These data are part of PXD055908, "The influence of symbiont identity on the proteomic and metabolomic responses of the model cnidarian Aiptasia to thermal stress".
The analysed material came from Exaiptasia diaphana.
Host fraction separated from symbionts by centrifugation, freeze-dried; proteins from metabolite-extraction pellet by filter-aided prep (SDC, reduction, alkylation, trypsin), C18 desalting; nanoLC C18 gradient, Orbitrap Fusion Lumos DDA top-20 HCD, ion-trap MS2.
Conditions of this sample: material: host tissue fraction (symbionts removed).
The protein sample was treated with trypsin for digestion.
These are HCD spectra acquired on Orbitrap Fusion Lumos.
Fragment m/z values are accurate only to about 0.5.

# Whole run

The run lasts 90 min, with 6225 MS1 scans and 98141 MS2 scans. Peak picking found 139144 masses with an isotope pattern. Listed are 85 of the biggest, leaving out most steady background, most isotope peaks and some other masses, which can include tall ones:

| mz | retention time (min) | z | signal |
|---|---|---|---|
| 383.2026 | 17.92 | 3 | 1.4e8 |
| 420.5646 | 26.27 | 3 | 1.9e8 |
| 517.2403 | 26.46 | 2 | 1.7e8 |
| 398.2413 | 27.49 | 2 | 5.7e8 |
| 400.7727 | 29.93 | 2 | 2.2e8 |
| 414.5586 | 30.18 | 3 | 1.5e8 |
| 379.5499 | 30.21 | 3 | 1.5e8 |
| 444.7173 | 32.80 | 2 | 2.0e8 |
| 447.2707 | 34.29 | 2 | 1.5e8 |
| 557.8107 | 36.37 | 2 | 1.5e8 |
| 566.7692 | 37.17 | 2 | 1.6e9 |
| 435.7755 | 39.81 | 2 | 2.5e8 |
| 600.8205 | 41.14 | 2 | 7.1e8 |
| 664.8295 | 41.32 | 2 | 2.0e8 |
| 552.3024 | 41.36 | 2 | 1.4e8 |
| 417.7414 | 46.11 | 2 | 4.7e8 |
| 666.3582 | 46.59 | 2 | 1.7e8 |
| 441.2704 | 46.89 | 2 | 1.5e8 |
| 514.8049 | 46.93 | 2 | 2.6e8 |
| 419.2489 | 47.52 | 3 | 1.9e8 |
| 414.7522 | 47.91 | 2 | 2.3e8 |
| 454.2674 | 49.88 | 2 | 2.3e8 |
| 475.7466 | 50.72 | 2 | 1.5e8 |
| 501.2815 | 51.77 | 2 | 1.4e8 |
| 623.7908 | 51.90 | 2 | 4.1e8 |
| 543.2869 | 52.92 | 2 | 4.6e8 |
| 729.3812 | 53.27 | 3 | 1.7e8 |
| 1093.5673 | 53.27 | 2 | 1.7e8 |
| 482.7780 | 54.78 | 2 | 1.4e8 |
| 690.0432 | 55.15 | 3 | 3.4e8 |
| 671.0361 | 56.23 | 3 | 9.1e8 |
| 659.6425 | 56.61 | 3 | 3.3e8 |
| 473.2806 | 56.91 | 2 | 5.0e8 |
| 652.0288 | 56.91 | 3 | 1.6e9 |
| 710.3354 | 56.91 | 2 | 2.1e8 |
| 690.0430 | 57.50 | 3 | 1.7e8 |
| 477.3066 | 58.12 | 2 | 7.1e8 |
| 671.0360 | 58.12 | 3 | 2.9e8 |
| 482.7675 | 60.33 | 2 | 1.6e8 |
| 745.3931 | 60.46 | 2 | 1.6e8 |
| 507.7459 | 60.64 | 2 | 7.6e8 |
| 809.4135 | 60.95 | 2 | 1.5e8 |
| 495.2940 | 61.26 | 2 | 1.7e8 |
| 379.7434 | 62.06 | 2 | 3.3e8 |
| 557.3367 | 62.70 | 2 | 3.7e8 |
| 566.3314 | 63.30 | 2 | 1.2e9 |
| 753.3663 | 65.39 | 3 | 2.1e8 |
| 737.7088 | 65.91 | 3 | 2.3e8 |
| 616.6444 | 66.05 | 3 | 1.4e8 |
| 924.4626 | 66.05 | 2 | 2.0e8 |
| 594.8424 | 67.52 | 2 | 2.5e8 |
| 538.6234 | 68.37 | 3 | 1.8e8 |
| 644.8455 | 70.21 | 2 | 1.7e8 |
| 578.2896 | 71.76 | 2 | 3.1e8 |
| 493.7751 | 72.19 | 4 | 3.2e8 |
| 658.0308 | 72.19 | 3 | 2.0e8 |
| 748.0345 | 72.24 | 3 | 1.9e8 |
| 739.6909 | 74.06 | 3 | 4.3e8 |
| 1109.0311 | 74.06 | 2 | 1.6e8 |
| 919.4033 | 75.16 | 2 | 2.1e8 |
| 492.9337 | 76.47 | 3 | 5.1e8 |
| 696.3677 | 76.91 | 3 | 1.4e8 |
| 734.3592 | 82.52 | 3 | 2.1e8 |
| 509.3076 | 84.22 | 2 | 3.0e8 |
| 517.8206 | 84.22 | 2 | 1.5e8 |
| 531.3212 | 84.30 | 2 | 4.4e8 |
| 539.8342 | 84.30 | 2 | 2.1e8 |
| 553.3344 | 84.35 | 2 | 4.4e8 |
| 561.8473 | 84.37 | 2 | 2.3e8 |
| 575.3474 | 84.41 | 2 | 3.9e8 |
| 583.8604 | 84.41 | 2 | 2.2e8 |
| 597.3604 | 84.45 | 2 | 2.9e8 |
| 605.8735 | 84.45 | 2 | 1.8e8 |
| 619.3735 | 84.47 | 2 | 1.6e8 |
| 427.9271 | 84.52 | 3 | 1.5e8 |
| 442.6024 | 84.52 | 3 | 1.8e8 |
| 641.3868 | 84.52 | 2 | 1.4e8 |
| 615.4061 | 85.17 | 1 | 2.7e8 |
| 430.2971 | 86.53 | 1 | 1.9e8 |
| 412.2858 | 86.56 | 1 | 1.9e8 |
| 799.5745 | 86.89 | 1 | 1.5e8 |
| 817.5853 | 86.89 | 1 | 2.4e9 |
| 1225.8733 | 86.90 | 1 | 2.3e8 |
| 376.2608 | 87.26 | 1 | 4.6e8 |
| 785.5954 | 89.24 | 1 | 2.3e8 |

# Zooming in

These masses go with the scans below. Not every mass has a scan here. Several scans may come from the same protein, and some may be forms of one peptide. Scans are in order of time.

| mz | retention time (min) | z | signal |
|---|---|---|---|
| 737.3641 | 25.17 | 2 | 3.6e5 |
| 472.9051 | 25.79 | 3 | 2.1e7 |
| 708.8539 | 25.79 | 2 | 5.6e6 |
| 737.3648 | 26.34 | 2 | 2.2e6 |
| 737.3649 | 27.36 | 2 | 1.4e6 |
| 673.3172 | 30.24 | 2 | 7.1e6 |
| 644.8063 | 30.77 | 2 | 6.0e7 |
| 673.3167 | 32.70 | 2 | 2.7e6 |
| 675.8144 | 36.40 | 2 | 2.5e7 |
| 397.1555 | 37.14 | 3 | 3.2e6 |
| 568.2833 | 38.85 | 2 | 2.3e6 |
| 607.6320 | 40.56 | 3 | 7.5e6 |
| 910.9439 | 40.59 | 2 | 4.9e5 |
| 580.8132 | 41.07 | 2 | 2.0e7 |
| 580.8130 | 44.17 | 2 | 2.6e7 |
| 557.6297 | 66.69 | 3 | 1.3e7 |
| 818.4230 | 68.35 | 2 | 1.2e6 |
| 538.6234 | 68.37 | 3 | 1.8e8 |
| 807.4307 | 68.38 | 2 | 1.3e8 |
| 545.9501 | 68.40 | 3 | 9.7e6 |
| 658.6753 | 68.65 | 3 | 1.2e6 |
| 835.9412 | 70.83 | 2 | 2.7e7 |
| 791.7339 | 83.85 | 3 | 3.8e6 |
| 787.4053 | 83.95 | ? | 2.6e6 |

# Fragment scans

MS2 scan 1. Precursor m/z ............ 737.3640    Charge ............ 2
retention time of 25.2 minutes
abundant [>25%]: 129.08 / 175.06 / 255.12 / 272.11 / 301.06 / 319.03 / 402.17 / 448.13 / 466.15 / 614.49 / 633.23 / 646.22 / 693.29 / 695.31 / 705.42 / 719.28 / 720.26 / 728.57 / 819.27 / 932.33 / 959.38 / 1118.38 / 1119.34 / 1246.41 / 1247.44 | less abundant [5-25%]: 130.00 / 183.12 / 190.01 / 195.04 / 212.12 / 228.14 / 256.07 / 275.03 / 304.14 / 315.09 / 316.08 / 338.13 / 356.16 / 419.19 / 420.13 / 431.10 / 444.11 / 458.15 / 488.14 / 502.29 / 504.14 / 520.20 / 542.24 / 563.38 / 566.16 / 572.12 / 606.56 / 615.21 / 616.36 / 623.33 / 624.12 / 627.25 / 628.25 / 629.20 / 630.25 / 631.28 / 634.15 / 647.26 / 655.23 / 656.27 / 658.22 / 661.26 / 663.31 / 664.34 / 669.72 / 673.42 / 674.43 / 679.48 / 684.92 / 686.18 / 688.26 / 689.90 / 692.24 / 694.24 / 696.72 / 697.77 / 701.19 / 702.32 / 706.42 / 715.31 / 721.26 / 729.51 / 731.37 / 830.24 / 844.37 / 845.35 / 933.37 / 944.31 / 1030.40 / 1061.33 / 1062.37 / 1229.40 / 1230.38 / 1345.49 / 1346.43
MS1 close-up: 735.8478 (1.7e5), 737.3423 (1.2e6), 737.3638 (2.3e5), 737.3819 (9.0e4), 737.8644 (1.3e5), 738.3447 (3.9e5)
Fragment matches: 175.06 -> y1; 228.14 -> b2; 304.14 -> y2; 338.13 -> b3-H2O; 356.16 -> b3; 504.14 -> y4; 542.24 -> b5; 633.23 -> y5; 634.15 -> y5 13C; 655.23 -> b6; 673.42 -> y11++; 728.57 -> precursor-H2O++; 819.27 -> y6; 932.33 -> y7; 933.37 -> y7 13C; 1061.33 -> y8; 1062.37 -> y8 13C; 1118.38 -> y9; 1119.34 -> y9 13C; 1246.41 -> y10; 1247.44 -> y10 13C; 1345.49 -> y11; 1346.43 -> y11 13C
Proposed sequence: KVQGELE(cam)EAEER 70%

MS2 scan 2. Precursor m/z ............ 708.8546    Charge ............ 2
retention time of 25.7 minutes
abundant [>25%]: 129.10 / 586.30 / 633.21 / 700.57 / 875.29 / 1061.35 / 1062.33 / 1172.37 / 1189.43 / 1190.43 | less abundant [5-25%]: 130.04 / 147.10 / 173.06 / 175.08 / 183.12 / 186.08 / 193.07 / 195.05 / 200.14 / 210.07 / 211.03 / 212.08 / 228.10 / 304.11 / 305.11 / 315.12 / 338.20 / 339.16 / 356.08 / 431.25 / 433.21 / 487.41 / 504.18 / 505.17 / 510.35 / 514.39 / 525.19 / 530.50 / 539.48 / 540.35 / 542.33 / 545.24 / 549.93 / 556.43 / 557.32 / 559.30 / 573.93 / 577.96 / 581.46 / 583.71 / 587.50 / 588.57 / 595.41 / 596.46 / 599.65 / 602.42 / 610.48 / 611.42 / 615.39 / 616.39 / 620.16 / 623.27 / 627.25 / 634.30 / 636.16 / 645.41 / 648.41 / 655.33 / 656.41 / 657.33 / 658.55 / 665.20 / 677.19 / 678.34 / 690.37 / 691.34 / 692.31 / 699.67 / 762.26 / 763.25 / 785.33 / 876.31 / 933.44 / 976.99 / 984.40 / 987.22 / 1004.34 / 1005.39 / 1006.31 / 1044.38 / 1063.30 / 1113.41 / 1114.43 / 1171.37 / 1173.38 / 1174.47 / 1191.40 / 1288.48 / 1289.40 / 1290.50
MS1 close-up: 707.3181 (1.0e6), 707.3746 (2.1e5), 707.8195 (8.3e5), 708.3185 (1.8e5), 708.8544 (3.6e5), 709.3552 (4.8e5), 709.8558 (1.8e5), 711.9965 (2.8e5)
Fragment matches: 175.08 -> y1; 200.14 -> a2; 210.07 -> b2-H2O; 211.03 -> b2-NH3; 228.10 -> b2; 304.11 -> y2; 338.20 -> b3-H2O; 356.08 -> b3; 433.21 -> y3; 504.18 -> y4; 505.17 -> y4 13C; 525.19 -> b5-NH3; 542.33 -> b5; 586.30 -> y10-H2O++; 595.41 -> y10++; 633.21 -> y5; 634.30 -> y5 13C; 655.33 -> b6; 699.67 -> precursor-H2O++; 762.26 -> y6; 763.25 -> y6 13C; 875.29 -> y7; 876.31 -> y7 13C; 984.40 -> b9; 1004.34 -> y8; 1044.38 -> y9-NH3; 1061.35 -> y9; 1062.33 -> y9 13C; 1113.41 -> b10; 1114.43 -> b10 13C; 1189.43 -> y10; 1190.43 -> y10 13C; 1288.48 -> y11; 1289.40 -> y11 13C
Proposed sequence: KVQGELEEAEER 99%

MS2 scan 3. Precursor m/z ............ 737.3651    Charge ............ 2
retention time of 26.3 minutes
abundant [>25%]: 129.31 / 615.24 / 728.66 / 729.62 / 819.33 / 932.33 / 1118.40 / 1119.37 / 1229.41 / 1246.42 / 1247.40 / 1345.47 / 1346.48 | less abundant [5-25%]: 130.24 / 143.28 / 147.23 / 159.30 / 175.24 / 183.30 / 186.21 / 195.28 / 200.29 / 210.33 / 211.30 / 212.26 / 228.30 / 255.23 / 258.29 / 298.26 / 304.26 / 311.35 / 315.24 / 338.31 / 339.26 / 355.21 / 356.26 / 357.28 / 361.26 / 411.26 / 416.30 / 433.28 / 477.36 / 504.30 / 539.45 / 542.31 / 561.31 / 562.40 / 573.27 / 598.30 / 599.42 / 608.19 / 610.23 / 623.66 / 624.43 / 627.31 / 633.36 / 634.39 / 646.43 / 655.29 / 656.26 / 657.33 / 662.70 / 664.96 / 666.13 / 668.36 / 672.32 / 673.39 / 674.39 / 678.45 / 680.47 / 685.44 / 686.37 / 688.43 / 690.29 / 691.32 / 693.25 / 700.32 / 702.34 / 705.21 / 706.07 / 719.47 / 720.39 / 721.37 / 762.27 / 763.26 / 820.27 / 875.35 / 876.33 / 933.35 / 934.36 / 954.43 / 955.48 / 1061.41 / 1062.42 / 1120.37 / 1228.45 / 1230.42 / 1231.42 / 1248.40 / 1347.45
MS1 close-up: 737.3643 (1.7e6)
Relative to scan 2, the neutral mass is about 57.02 Da heavier. The peaks in common include that scan's b2, b3, b5, b6, y1, y2, y3 and y4. Shifted by that mass: scan 2's y5 to 690.29, y6 to 819.33, y7 to 932.33, y8 to 1061.41, y9 to 1118.40.
Fragment matches: 175.24 -> y1; 200.29 -> a2; 211.30 -> b2-NH3; 228.30 -> b2; 304.26 -> y2; 338.31 -> b3-H2O; 356.26 -> b3; 433.28 -> y3; 504.30 -> y4; 542.31 -> b5; 623.66 -> y10++; 627.31 -> a6; 655.29 -> b6; 672.32 -> y5-H2O; 690.29 -> y5; 691.32 -> y5 13C; 728.66 -> precursor-H2O++; 819.33 -> y6; 820.27 -> y6 13C; 932.33 -> y7; 933.35 -> y7 13C; 1061.41 -> y8; 1062.42 -> y8 13C; 1118.40 -> y9; 1119.37 -> y9 13C; 1228.45 -> y10-H2O; 1246.42 -> y10; 1247.40 -> y10 13C; 1345.47 -> y11; 1346.48 -> y11 13C
Proposed sequence: KVQGELEE(cam)AEER 60%; else KVQGELE(cam)EAEER 10%
The doubt is over which residue is modified.

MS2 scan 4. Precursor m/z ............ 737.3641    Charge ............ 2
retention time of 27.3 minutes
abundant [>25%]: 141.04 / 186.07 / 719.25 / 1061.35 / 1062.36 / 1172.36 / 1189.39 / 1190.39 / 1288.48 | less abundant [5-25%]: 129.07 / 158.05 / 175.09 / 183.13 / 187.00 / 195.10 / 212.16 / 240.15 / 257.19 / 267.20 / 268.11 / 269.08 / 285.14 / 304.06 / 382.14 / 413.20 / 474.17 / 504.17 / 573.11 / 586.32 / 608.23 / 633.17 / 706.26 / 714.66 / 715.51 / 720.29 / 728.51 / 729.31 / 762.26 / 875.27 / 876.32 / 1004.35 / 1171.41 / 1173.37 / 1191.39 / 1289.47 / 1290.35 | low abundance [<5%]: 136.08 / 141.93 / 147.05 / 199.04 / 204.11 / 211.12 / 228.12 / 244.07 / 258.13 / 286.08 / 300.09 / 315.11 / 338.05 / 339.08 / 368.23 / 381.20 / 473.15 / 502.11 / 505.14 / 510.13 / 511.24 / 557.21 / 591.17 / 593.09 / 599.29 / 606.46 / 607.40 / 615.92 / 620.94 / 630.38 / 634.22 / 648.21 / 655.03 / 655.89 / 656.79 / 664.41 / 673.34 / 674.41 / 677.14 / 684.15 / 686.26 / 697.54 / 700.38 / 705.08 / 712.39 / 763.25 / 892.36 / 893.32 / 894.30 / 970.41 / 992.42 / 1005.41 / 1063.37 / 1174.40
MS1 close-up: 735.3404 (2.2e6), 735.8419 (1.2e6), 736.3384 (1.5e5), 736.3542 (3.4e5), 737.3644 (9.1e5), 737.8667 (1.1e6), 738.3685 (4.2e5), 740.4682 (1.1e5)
Compared with scan 2, the neutral mass is about 57.02 Da heavier. The peaks in common include that scan's y4, y5, y6, y7, y8, y9, y10 and y11. Moved by the same mass: that scan's b2 to 285.14, b3 to 413.20, b5 to 599.29, b6 to 712.39.
Fragment matches: 175.09 -> y1; 186.07 -> b1; 257.19 -> a2; 268.11 -> b2-NH3; 285.14 -> b2; 304.06 -> y2; 413.20 -> b3; 504.17 -> y4; 505.14 -> y4 13C; 599.29 -> b5; 633.17 -> y5; 634.22 -> y5 13C; 712.39 -> b6; 728.51 -> precursor-H2O++; 762.26 -> y6; 763.25 -> y6 13C; 875.27 -> y7; 876.32 -> y7 13C; 970.41 -> b8; 1004.35 -> y8; 1005.41 -> y8 13C; 1061.35 -> y9; 1062.36 -> y9 13C; 1171.41 -> y10-H2O; 1172.36 -> y10-NH3; 1173.37 -> y10-NH3 13C; 1189.39 -> y10; 1190.39 -> y10 13C; 1288.48 -> y11; 1289.47 -> y11 13C
Proposed sequence: (cam)-KVQGELEEAEER 55%; else K(cam)VQGELEEAEER 30%
The doubt is over which residue is modified.

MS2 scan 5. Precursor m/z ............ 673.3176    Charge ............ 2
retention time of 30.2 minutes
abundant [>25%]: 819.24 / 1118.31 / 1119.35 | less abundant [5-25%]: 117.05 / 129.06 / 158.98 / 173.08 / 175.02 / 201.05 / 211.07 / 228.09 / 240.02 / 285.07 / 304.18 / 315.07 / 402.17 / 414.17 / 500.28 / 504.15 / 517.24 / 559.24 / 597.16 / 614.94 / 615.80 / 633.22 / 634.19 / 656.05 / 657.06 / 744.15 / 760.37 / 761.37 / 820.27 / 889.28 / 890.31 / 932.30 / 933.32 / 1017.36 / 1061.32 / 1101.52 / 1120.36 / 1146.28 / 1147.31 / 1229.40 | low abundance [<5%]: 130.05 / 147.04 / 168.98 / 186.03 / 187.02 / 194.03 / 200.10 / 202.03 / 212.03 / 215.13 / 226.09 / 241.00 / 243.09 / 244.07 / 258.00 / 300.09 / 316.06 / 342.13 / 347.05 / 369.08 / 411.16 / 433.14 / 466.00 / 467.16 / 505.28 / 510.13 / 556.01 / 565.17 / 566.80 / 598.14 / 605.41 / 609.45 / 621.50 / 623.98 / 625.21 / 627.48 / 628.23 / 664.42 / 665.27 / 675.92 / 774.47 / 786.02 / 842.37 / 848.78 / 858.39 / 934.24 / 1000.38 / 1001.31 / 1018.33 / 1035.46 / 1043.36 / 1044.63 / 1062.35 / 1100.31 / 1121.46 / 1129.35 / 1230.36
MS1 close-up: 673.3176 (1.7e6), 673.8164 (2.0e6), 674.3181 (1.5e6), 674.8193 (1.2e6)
Against scan 2, this peptide measures about 71.07 Da lighter. Recurring here: scan 2's y1, y2, y3, y4 and y5. Moved by the same mass: that scan's b3 to 285.07, y10 to 1118.31 (y9 here).
Fragment matches: 175.02 -> y1; 200.10 -> a2; 211.07 -> b2-NH3; 228.09 -> b2; 285.07 -> b3; 304.18 -> y2; 414.17 -> b4; 433.14 -> y3; 504.15 -> y4; 505.28 -> y4 13C; 510.13 -> b5-NH3; 614.94 -> y10-H2O++; 633.22 -> y5; 634.19 -> y5 13C; 819.24 -> y6; 820.27 -> y6 13C; 842.37 -> b7; 932.30 -> y7; 933.32 -> y7 13C; 1043.36 -> y8-H2O; 1061.32 -> y8; 1062.35 -> y8 13C; 1100.31 -> y9-H2O; 1118.31 -> y9; 1119.35 -> y9 13C; 1229.40 -> y10-NH3; 1230.36 -> y10-NH3 13C
Proposed sequence: VQGELE(cam)EAEER 75%

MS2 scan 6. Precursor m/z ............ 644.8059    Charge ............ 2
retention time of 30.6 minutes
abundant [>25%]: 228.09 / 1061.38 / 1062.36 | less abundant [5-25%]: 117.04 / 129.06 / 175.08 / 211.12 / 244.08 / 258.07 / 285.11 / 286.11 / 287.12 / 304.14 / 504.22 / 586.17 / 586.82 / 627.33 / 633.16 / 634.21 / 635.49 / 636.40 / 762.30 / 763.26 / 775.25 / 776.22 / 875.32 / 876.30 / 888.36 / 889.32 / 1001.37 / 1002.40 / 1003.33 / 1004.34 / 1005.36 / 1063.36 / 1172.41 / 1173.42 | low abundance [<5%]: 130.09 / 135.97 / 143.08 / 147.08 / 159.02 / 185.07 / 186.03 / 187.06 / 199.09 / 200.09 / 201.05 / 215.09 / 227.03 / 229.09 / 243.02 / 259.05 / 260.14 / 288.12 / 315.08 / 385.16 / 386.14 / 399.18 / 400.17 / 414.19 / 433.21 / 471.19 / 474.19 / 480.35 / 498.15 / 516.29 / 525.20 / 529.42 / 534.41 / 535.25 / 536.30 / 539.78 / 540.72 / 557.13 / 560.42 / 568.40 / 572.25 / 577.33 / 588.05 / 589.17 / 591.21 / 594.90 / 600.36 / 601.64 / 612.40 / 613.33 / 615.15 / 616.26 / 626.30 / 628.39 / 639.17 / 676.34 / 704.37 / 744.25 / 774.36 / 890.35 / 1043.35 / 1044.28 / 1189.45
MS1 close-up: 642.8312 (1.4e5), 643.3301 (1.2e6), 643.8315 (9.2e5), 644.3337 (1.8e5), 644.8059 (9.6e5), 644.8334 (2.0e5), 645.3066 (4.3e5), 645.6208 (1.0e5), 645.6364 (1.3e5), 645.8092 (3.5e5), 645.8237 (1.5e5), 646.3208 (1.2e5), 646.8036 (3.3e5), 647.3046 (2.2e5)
Compared with scan 2, this peptide measures about 128.10 Da lighter. Recurring here: that scan's y3, y4, y5, y6, y7, y8, y9 and y10. Shifted by that mass: that scan's b3 to 228.09 (b2 here), b5 to 414.19 (b4 here).
Fragment matches: 175.08 -> y1; 200.09 -> a2; 211.12 -> b2-NH3; 228.09 -> b2; 285.11 -> b3; 286.11 -> y2-H2O; 304.14 -> y2; 414.19 -> b4; 433.21 -> y3; 504.22 -> y4; 586.17 -> y10-H2O++; 633.16 -> y5; 634.21 -> y5 13C; 639.17 -> b6-NH3; 744.25 -> y6-H2O; 762.30 -> y6; 763.26 -> y6 13C; 875.32 -> y7; 876.30 -> y7 13C; 1004.34 -> y8; 1005.36 -> y8 13C; 1061.38 -> y9; 1062.36 -> y9 13C; 1172.41 -> y10-NH3; 1173.42 -> y10-NH3 13C; 1189.45 -> y10
Proposed sequence: VQGELEEAEER 99%

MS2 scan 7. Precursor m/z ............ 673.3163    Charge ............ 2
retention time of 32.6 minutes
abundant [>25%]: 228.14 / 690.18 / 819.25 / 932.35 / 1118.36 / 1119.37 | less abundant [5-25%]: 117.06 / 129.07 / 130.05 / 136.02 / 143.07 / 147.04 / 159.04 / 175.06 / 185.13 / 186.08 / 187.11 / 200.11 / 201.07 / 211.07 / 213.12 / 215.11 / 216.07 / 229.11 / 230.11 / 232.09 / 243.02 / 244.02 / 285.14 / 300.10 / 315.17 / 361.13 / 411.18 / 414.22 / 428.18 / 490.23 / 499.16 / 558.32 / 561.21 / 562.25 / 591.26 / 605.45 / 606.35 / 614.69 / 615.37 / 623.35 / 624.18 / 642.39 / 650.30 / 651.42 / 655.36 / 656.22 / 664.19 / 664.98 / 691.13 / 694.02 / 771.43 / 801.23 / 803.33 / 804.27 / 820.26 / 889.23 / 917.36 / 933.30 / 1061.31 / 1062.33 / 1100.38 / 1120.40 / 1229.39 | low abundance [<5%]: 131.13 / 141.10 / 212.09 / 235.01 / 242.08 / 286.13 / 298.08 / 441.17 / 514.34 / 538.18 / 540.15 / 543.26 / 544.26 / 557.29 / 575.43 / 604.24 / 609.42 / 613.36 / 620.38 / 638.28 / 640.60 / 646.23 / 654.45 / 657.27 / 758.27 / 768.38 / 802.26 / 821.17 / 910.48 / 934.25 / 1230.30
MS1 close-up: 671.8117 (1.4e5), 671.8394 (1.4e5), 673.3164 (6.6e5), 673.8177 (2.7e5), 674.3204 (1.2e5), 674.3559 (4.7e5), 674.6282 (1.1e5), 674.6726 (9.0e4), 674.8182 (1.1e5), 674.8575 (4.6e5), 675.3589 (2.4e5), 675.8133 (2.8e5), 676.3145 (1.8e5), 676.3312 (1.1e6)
Relative to scan 6, this peptide measures about 57.02 Da heavier. Recurring here: that scan's b2, b3, b4 and y1. Shifted by that mass: scan 6's y2 to 361.13, y3 to 490.23, y4 to 561.21, y5 to 690.18, y6 to 819.25.
Fragment matches: 175.06 -> y1; 200.11 -> a2; 211.07 -> b2-NH3; 228.14 -> b2; 285.14 -> b3; 361.13 -> y2; 414.22 -> b4; 490.23 -> y3; 543.26 -> y4-H2O; 561.21 -> y4; 562.25 -> y4 13C; 614.69 -> y10-H2O++; 638.28 -> b6-H2O; 690.18 -> y5; 691.13 -> y5 13C; 801.23 -> y6-H2O; 819.25 -> y6; 820.26 -> y6 13C; 932.35 -> y7; 933.30 -> y7 13C; 1061.31 -> y8; 1062.33 -> y8 13C; 1100.38 -> y9-H2O; 1118.36 -> y9; 1119.37 -> y9 13C
Proposed sequence: VQGELEEAEE(cam)R 50%; else VQGELEEAE(cam)ER 20%
The doubt is over which residue is modified.

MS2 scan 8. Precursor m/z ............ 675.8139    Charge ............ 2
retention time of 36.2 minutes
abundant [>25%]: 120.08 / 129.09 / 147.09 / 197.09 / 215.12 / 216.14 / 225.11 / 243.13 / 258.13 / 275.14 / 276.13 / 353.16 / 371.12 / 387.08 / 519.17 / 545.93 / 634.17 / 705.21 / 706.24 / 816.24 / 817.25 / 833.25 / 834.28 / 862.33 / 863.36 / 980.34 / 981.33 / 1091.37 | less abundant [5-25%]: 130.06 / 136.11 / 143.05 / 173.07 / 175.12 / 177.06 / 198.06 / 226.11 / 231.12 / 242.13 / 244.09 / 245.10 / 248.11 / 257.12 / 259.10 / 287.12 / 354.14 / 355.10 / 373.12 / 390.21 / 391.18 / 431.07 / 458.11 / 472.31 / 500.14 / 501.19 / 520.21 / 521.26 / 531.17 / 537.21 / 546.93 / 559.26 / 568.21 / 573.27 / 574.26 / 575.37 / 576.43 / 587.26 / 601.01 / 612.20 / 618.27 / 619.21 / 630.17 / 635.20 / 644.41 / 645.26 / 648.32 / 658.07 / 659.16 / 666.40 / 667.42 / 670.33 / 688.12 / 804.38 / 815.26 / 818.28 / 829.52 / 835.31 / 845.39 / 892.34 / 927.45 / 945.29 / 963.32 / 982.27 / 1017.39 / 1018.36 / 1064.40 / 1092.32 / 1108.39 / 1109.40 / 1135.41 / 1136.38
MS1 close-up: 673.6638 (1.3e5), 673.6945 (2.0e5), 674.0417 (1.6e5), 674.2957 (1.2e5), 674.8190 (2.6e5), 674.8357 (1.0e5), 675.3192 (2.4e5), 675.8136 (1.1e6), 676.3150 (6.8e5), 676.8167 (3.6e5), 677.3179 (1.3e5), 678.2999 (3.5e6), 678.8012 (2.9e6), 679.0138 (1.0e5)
Fragment matches: 120.08 -> Imm-F; 129.09 -> y1-H2O; 147.09 -> y1; 215.12 -> a2; 225.11 -> b2-H2O; 243.13 -> b2; 257.12 -> y2-H2O; 275.14 -> y2; 353.16 -> b3-H2O or y6++; 371.12 -> b3; 373.12 -> y3-NH3; 390.21 -> y3; 500.14 -> b4-H2O; 501.19 -> b4-NH3 or y4-H2O; 519.17 -> y4; 520.21 -> y4 13C; 634.17 -> y5; 635.20 -> y5 13C; 705.21 -> y6; 706.24 -> y6 13C; 815.26 -> b7-NH3 or y7-H2O; 833.25 -> y7; 834.28 -> y7 13C; 963.32 -> y8-NH3; 980.34 -> y8; 981.33 -> y8 13C; 1108.39 -> y9; 1109.40 -> y9 13C
Proposed sequence: EIQFQADEDQK 99%

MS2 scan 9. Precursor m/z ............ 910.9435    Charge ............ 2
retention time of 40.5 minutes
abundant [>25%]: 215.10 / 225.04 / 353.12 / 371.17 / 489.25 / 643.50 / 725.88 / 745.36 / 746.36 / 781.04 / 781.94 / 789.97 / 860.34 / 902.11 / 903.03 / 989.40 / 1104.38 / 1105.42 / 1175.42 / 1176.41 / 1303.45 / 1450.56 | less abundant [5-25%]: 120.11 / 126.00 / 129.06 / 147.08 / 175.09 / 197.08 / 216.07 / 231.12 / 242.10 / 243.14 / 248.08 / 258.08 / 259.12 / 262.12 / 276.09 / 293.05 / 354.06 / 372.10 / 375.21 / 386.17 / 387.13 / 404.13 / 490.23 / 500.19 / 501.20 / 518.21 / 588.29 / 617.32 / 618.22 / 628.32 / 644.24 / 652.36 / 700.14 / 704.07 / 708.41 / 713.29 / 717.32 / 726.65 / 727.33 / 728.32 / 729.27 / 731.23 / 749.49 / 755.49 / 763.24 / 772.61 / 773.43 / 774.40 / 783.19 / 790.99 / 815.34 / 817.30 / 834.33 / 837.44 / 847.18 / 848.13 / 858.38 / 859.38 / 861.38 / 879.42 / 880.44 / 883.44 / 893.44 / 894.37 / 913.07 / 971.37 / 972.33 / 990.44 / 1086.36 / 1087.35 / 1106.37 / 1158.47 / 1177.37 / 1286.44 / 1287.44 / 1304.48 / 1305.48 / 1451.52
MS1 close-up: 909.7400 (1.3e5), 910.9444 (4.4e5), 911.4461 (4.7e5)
Compared with scan 8, this peptide measures about 470.26 Da heavier. Recurring here: scan 8's b2 and b3. Shifted by that mass: scan 8's y1 to 617.32 (y5 here), y2 to 745.36 (y6 here), y3 to 860.34 (y7 here), y4 to 989.40 (y8 here), y5 to 1104.38 (y9 here).
Fragment matches: 120.11 -> Imm-F; 175.09 -> y1; 215.10 -> a2; 225.04 -> b2-H2O; 243.14 -> b2; 262.12 -> y2; 353.12 -> b3-H2O; 371.17 -> b3; 375.21 -> y3; 489.25 -> y4; 500.19 -> b4-H2O; 518.21 -> b4; 588.29 -> y10++; 617.32 -> y5; 652.36 -> y11++; 700.14 -> b6-NH3; 717.32 -> b6; 725.88 -> y12++; 727.33 -> y6-H2O; 728.32 -> y6-NH3; 745.36 -> y6; 746.36 -> y6 13C; 789.97 -> y13++; 860.34 -> y7; 861.38 -> y7 13C; 902.11 -> precursor-H2O++; 971.37 -> y8-H2O; 972.33 -> y8-NH3; 989.40 -> y8; 990.44 -> y8 13C; 1104.38 -> y9; 1105.42 -> y9 13C; 1158.47 -> y10-NH3; 1175.42 -> y10; 1176.41 -> y10 13C; 1303.45 -> y11; 1304.48 -> y11 13C; 1450.56 -> y12; 1451.52 -> y12 13C
Proposed sequence: EIQFQADEDQKNLSR 99%

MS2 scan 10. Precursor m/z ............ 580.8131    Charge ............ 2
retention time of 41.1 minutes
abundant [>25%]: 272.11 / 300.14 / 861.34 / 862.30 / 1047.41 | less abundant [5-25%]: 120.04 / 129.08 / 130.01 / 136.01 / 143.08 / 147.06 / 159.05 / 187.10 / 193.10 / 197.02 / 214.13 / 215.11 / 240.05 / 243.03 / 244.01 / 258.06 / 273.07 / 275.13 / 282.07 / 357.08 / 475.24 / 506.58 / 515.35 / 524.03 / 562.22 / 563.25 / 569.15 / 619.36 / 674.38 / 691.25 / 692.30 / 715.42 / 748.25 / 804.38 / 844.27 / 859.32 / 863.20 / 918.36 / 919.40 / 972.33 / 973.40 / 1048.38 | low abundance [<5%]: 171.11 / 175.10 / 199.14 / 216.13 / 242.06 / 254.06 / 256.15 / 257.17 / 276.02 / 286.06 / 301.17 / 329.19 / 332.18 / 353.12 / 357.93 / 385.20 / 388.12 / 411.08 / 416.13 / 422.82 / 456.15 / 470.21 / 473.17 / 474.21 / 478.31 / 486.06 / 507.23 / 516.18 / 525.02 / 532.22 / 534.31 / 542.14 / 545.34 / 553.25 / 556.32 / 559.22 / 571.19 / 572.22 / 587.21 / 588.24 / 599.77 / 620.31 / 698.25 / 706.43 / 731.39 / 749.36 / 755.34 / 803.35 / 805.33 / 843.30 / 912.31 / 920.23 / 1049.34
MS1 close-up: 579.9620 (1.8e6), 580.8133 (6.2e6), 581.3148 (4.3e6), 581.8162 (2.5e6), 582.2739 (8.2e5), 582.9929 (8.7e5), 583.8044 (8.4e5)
Fragment matches: 129.08 -> y1-H2O; 147.06 -> y1; 258.06 -> y2-NH3; 272.11 -> a2; 275.13 -> y2; 282.07 -> b2-H2O; 300.14 -> b2; 329.19 -> a3; 357.08 -> b3; 357.93 -> b3 13C; 388.12 -> y3; 470.21 -> b4; 475.24 -> y4; 515.35 -> y9-H2O++; 562.22 -> y5; 691.25 -> y6; 692.30 -> y6 13C; 755.34 -> b7-H2O; 804.38 -> y7; 805.33 -> y7 13C; 861.34 -> y8; 862.30 -> y8 13C; 1047.41 -> y9; 1048.38 -> y9 13C
Proposed sequence: IE(cam)GLESSLQK 35%; else (cam)-IEGLESSLQK 35%
The doubt is over which residue is modified.

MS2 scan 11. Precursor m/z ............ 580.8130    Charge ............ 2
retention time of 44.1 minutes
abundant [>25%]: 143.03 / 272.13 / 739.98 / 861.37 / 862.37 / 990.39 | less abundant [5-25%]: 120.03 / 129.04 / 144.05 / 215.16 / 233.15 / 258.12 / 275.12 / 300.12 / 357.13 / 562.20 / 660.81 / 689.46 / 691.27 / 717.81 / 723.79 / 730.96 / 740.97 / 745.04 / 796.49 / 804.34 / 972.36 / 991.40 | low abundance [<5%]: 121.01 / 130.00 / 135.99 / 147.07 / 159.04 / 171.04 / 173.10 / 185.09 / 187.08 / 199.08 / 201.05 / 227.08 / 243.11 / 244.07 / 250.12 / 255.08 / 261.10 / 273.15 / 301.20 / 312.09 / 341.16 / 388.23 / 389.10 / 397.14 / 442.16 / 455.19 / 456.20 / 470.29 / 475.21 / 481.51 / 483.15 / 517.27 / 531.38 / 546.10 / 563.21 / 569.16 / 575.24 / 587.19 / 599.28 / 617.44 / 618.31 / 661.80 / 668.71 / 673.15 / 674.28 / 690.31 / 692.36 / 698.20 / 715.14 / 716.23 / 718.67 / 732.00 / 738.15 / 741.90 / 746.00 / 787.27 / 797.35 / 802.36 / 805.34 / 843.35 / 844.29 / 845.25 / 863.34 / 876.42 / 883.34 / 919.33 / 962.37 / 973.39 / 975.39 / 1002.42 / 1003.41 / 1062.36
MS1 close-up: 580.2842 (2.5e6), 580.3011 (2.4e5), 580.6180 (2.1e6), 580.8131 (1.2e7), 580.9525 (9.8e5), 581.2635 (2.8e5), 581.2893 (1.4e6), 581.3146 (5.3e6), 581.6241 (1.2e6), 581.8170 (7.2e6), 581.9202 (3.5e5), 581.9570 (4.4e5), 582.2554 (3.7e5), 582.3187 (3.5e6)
Fragment matches: 129.04 -> y1-H2O; 143.03 -> a1; 147.07 -> y1; 171.04 -> b1; 272.13 -> a2; 275.12 -> y2; 300.12 -> b2; 357.13 -> b3; 388.23 -> y3; 442.16 -> a4; 475.21 -> y4; 562.20 -> y5; 563.21 -> y5 13C; 599.28 -> b5; 674.28 -> y6-NH3; 691.27 -> y6; 692.36 -> y6 13C; 804.34 -> y7; 805.34 -> y7 13C; 843.35 -> y8-H2O; 861.37 -> y8; 862.37 -> y8 13C; 972.36 -> y9-H2O; 990.39 -> y9; 991.40 -> y9 13C
Proposed sequence: (cam)-IEGLESSLQK 75%

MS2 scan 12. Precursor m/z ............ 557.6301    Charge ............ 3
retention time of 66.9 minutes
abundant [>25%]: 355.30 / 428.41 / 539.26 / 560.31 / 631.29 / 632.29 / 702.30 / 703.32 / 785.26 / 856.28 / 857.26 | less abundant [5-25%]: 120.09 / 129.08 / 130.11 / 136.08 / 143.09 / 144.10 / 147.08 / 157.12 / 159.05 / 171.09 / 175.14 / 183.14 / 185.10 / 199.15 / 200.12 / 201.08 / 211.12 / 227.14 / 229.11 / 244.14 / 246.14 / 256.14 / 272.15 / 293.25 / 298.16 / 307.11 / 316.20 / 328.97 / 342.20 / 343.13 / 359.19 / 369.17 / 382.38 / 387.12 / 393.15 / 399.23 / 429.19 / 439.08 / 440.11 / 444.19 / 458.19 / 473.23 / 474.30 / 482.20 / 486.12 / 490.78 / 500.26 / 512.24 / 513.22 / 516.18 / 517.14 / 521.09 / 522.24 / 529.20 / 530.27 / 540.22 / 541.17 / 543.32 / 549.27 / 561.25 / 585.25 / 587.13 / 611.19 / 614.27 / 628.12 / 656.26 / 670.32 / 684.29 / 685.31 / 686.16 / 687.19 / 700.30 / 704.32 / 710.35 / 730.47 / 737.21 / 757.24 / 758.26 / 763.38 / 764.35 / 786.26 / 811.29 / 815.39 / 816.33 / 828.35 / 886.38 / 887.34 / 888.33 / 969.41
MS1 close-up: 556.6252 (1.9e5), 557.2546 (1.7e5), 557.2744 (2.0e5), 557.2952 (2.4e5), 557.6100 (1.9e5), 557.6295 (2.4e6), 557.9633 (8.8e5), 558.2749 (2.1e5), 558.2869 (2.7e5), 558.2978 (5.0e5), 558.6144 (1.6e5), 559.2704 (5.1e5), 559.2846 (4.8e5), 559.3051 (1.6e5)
Fragment matches: 143.09 -> a2; 171.09 -> b2; 175.14 -> y1; 229.11 -> y2-NH3; 246.14 -> y2; 359.19 -> y3; 399.23 -> b4 or y8-H2O++; 473.23 -> y4; 474.30 -> y4 13C; 560.31 -> y5; 561.25 -> y5 13C; 585.25 -> b5; 614.27 -> y6-NH3; 631.29 -> y6; 632.29 -> y6 13C; 656.26 -> b6; 684.29 -> y7-H2O; 685.31 -> y7-NH3; 702.30 -> y7; 703.32 -> y7 13C; 785.26 -> b7; 786.26 -> b7 13C; 815.39 -> y8; 816.33 -> y8 13C; 856.28 -> b8; 857.26 -> b8 13C; 886.38 -> y9; 887.34 -> y9 13C; 969.41 -> b9
Proposed sequence: VAVEE(cam)AEALAASNLAR 60%; else VAVEEAE(cam)ALAASNLAR 10%
The doubt is over which residue is modified.

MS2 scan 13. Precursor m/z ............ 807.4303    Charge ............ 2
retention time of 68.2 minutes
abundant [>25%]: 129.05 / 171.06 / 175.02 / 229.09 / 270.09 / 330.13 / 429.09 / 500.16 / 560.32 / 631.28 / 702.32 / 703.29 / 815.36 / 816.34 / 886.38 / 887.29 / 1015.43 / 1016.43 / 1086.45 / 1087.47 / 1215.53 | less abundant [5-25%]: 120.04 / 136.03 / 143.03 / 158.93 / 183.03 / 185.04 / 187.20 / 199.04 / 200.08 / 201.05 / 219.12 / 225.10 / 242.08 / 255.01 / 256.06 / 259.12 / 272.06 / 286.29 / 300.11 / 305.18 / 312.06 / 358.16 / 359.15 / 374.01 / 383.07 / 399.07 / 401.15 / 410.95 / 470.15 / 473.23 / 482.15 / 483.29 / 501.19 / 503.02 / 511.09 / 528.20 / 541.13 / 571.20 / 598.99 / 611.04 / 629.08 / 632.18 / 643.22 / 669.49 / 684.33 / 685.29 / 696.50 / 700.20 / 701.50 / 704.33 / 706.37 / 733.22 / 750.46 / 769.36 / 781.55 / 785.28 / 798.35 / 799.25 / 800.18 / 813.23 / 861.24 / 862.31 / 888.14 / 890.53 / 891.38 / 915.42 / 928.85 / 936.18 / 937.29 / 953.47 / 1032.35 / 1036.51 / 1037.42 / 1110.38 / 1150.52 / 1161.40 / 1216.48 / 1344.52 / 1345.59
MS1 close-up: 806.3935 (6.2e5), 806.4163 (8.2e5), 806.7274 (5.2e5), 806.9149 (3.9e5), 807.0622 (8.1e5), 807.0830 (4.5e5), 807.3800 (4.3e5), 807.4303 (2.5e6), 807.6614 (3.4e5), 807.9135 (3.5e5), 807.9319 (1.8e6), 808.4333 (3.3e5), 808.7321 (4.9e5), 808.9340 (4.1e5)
Fragment matches: 143.03 -> a2; 171.06 -> b2; 175.02 -> y1; 242.08 -> a3; 270.09 -> b3; 359.15 -> y3; 399.07 -> b4; 473.23 -> y4; 500.16 -> a5; 528.20 -> b5; 560.32 -> y5; 571.20 -> a6; 631.28 -> y6; 632.18 -> y6 13C; 684.33 -> y7-H2O; 700.20 -> a7; 702.32 -> y7; 703.29 -> y7 13C; 799.25 -> b8; 815.36 -> y8; 816.34 -> y8 13C; 886.38 -> y9; 887.29 -> y9 13C; 1015.43 -> y10; 1016.43 -> y10 13C; 1036.51 -> b11-H2O; 1086.45 -> y11; 1087.47 -> y11 13C; 1215.53 -> y12; 1216.48 -> y12 13C; 1344.52 -> y13; 1345.59 -> y13 13C
Proposed sequence: VAVEEAEALAASNLAR 99%

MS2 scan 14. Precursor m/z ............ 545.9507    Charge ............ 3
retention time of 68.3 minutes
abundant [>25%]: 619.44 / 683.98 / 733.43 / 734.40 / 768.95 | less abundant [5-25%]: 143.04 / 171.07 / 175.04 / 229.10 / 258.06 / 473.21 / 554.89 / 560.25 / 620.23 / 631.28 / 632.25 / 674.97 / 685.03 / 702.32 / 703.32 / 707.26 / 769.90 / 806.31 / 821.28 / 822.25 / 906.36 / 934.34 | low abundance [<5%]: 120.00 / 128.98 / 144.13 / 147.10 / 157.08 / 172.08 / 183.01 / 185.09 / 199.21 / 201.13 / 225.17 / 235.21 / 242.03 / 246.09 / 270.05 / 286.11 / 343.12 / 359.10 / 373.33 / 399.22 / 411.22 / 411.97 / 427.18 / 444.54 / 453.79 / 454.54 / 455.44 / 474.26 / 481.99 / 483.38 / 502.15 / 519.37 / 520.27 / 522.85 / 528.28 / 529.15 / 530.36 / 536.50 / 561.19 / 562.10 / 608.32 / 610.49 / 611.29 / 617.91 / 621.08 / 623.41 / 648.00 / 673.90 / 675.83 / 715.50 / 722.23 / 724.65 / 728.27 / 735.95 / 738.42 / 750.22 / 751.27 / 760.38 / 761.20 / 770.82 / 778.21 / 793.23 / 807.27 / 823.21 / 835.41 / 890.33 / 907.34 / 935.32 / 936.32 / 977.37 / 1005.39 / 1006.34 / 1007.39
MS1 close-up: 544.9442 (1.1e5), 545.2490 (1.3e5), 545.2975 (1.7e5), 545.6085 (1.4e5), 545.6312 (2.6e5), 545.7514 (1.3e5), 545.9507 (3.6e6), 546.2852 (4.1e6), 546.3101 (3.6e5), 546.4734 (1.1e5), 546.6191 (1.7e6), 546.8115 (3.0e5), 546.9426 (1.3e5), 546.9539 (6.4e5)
Compared with scan 13, this peptide measures about 21.98 Da heavier. Recurring here: that scan's b2, b3, b5, y1, y4, y5, y6 and y7. Moved by the same mass: scan 13's b8 to 821.28.
Fragment matches: 143.04 -> a2; 157.08 -> y1-H2O; 171.07 -> b2; 175.04 -> y1; 229.10 -> y2-NH3; 246.09 -> y2; 270.05 -> b3; 473.21 -> y4; 519.37 -> y10++; 528.28 -> b5; 554.89 -> y11++; 560.25 -> y5; 561.19 -> y5 13C; 619.44 -> y12++; 631.28 -> y6; 632.25 -> y6 13C; 683.98 -> y13++; 702.32 -> y7; 703.32 -> y7 13C; 733.43 -> y14++; 750.22 -> b7; 751.27 -> b7 13C; 768.95 -> y15++; 821.28 -> b8; 822.25 -> b8 13C; 934.34 -> b9; 935.32 -> b9 13C; 1005.39 -> b10; 1006.34 -> b10 13C
Proposed sequence: VAVEEAEALAASNLAR and a sodium ion in place of a proton (+21.982 Da), position not fixed by the fragments 90%

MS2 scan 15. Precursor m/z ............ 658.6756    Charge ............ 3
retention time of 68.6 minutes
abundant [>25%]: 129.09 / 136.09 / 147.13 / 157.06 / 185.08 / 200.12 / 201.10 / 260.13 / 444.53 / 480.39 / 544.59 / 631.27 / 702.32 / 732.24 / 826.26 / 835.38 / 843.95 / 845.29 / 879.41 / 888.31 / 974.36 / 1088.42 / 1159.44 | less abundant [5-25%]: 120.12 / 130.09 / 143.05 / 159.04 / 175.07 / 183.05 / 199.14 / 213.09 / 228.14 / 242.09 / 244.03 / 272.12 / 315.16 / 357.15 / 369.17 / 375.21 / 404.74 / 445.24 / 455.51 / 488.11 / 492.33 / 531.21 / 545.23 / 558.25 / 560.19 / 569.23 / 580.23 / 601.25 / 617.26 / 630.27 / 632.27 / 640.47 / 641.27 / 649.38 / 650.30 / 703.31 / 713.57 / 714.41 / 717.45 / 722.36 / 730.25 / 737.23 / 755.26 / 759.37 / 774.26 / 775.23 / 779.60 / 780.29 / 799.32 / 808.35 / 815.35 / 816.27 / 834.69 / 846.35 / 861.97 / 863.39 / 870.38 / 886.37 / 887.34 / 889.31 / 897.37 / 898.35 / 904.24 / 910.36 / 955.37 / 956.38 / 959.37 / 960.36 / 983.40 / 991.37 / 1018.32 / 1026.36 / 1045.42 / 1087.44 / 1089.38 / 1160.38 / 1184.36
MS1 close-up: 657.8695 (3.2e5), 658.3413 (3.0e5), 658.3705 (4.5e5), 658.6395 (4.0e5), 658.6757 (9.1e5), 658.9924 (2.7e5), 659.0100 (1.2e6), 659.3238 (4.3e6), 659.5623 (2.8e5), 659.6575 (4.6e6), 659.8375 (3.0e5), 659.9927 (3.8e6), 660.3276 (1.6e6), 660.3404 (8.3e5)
Fragment matches: 157.06 -> y1-H2O; 175.07 -> y1; 444.53 -> b7++; 480.39 -> b8++; 531.21 -> b4; 544.59 -> b9++; 560.19 -> y5; 580.23 -> b10++; 630.27 -> b5; 631.27 -> y6; 632.27 -> y6 13C; 702.32 -> y7; 703.31 -> y7 13C; 722.36 -> y14++; 759.37 -> b6; 808.35 -> b15++; 815.35 -> y8; 816.27 -> y8 13C; 870.38 -> b7-H2O; 886.37 -> y9; 888.31 -> b7; 889.31 -> b7 13C; 959.37 -> b8; 960.36 -> b8 13C; 1088.42 -> b9; 1089.38 -> b9 13C; 1159.44 -> b10; 1160.38 -> b10 13C
Proposed sequence: (cam)-M(ox)RVAVEEAEALAASNLAR 45%

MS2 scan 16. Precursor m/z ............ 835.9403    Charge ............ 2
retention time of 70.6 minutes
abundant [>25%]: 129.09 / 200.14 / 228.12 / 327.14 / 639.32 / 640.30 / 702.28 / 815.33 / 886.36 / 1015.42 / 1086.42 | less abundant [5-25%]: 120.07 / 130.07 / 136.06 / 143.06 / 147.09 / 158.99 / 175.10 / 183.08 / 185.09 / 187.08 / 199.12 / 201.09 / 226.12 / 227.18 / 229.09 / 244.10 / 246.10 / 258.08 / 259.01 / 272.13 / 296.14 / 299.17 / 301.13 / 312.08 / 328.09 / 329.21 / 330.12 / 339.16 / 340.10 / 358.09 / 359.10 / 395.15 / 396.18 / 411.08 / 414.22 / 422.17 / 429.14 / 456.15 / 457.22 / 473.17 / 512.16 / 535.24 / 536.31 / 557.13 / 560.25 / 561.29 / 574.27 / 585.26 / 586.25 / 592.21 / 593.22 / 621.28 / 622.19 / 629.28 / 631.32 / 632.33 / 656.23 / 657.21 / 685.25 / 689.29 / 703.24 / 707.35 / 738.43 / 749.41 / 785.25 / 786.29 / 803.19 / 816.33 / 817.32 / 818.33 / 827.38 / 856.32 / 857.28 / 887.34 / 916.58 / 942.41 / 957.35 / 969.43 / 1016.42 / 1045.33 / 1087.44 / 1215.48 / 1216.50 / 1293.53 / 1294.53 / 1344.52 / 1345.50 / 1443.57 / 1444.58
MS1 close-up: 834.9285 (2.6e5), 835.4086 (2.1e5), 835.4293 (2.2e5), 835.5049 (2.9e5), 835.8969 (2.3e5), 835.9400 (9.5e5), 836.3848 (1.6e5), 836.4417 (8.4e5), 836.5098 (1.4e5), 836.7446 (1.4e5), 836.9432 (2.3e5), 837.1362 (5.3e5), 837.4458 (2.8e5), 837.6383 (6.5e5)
Against scan 13, this peptide measures about 57.02 Da heavier. The peaks in common include that scan's y6, y7, y8, y9, y10, y11, y12 and y13. Moved by the same mass: scan 13's b2 to 228.12, b3 to 327.14, b4 to 456.15, b5 to 585.26, b8 to 856.32.
Fragment matches: 129.09 -> a1; 175.10 -> y1; 200.14 -> a2; 228.12 -> b2; 246.10 -> y2; 299.17 -> a3; 327.14 -> b3; 359.10 -> y3; 456.15 -> b4; 473.17 -> y4; 557.13 -> a5; 560.25 -> y5; 561.29 -> y5 13C; 585.26 -> b5; 586.25 -> b5 13C; 631.32 -> y6; 632.33 -> y6 13C; 656.23 -> b6; 657.21 -> b6 13C; 685.25 -> y7-NH3; 702.28 -> y7; 703.24 -> y7 13C; 785.25 -> b7; 786.29 -> b7 13C; 815.33 -> y8; 816.33 -> y8 13C; 856.32 -> b8; 857.28 -> b8 13C; 886.36 -> y9; 887.34 -> y9 13C; 969.43 -> b9; 1015.42 -> y10; 1016.42 -> y10 13C; 1086.42 -> y11; 1087.44 -> y11 13C; 1215.48 -> y12; 1216.50 -> y12 13C; 1294.53 -> b13-H2O; 1344.52 -> y13; 1345.50 -> y13 13C; 1443.57 -> y14; 1444.58 -> y14 13C
Proposed sequence: (cam)-VAVEEAEALAASNLAR 70%

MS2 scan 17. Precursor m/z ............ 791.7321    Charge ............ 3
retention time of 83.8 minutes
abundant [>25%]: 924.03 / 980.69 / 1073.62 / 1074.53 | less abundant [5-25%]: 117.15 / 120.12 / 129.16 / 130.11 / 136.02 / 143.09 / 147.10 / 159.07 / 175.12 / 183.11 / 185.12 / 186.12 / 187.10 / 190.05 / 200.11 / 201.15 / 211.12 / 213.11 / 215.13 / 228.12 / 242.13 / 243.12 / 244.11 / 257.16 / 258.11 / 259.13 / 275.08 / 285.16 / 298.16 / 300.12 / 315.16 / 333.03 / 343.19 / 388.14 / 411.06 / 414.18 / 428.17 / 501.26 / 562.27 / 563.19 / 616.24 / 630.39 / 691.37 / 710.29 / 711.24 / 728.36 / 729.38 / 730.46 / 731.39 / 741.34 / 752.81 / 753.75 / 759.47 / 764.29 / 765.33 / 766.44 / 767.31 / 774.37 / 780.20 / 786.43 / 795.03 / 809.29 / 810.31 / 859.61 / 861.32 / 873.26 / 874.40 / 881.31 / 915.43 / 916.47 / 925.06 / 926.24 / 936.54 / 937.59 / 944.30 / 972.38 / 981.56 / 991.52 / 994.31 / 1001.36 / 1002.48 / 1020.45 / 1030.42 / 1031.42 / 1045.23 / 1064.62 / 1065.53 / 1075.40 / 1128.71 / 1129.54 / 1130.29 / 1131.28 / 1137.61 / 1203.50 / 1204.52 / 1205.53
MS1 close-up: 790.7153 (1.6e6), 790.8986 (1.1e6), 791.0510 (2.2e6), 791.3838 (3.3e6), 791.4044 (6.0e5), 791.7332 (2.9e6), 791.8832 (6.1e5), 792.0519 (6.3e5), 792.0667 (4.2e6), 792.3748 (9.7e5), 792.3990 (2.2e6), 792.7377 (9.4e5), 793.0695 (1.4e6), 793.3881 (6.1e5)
Relative to scan 6, this peptide measures about 1084.58 Da heavier. Shared peaks include scan 6's b2, b3 and b4.
Fragment matches: 129.16 -> y1-H2O; 147.10 -> y1; 200.11 -> a2; 211.12 -> b2-NH3; 228.12 -> b2; 258.11 -> y2-NH3; 275.08 -> y2; 285.16 -> b3; 388.14 -> y3; 414.18 -> b4; 562.27 -> y5; 630.39 -> y11++; 691.37 -> y6; 759.47 -> y13++; 795.03 -> y14++; 859.61 -> y15++; 861.32 -> y8; 924.03 -> y16++; 980.69 -> y17++; 1045.23 -> y18++; 1073.62 -> y19++; 1128.71 -> y20-H2O++; 1137.61 -> y20++
Proposed sequence: VQGELEEAEERIEGLESSLQK 99%

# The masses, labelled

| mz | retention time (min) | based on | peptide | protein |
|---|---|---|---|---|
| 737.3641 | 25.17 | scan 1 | KVQGELE(cam)EAEER (uncertain) | Myosin heavy chain (A0A913XA98), if the peptide is right |
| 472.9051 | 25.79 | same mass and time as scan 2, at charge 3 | KVQGELEEAEER | Myosin heavy chain (A0A913XA98) |
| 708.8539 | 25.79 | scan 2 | KVQGELEEAEER | Myosin heavy chain (A0A913XA98) |
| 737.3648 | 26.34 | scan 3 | KVQGELEE(cam)AEER (uncertain) | Myosin heavy chain (A0A913XA98), if the peptide is right |
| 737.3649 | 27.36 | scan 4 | (cam)-KVQGELEEAEER (site uncertain) | Myosin heavy chain (A0A913XA98) |
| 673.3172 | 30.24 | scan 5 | VQGELE(cam)EAEER (uncertain) | Myosin heavy chain (A0A913XA98), if the peptide is right |
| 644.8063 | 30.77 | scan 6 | VQGELEEAEER | Myosin heavy chain (A0A913XA98) |
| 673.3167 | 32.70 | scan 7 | VQGELEEAEE(cam)R (uncertain) | Myosin heavy chain (A0A913XA98), if the peptide is right |
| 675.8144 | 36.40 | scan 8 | EIQFQADEDQK | Myosin heavy chain (A0A913XA98) |
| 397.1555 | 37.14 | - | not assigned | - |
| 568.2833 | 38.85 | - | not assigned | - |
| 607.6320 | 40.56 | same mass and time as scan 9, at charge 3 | EIQFQADEDQKNLSR | Myosin heavy chain (A0A913XA98) |
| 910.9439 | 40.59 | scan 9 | EIQFQADEDQKNLSR | Myosin heavy chain (A0A913XA98) |
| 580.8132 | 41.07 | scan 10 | IE(cam)GLESSLQK (only a guess) | Myosin heavy chain (A0A913XA98), if the peptide is right |
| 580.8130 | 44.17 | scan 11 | (cam)-IEGLESSLQK (uncertain) | Myosin heavy chain (A0A913XA98), if the peptide is right |
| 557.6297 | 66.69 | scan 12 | VAVEE(cam)AEALAASNLAR (uncertain) | Myosin heavy chain (A0A913XA98), if the peptide is right |
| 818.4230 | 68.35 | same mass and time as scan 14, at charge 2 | VAVEEAEALAASNLAR, carrying a sodium ion in place of a proton (+21.982 Da) at an undetermined site | Myosin heavy chain (A0A913XA98) |
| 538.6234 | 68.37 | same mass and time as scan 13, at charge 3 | VAVEEAEALAASNLAR | Myosin heavy chain (A0A913XA98) |
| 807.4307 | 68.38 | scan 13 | VAVEEAEALAASNLAR | Myosin heavy chain (A0A913XA98) |
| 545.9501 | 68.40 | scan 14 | VAVEEAEALAASNLAR, carrying a sodium ion in place of a proton (+21.982 Da) at an undetermined site | Myosin heavy chain (A0A913XA98) |
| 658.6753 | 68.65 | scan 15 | (cam)-M(ox)RVAVEEAEALAASNLAR (only a guess) | Myosin heavy chain (A0A913XA98), if the peptide is right |
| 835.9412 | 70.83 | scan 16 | (cam)-VAVEEAEALAASNLAR (uncertain) | Myosin heavy chain (A0A913XA98), if the peptide is right |
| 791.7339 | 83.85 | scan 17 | VQGELEEAEERIEGLESSLQK | Myosin heavy chain (A0A913XA98) |
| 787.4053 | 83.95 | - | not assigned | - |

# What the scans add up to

- Scans 2, 4, 6, 8, 9, 13, 14 and 17: 6 peptides of Myosin heavy chain (A0A913XA98). These scans cover residues 1835-1849, 1866-1881 and 1884-1905 of its 1944 residues. Scans 1, 3, 5, 7, 10, 11, 12, 15 and 16 may belong here too.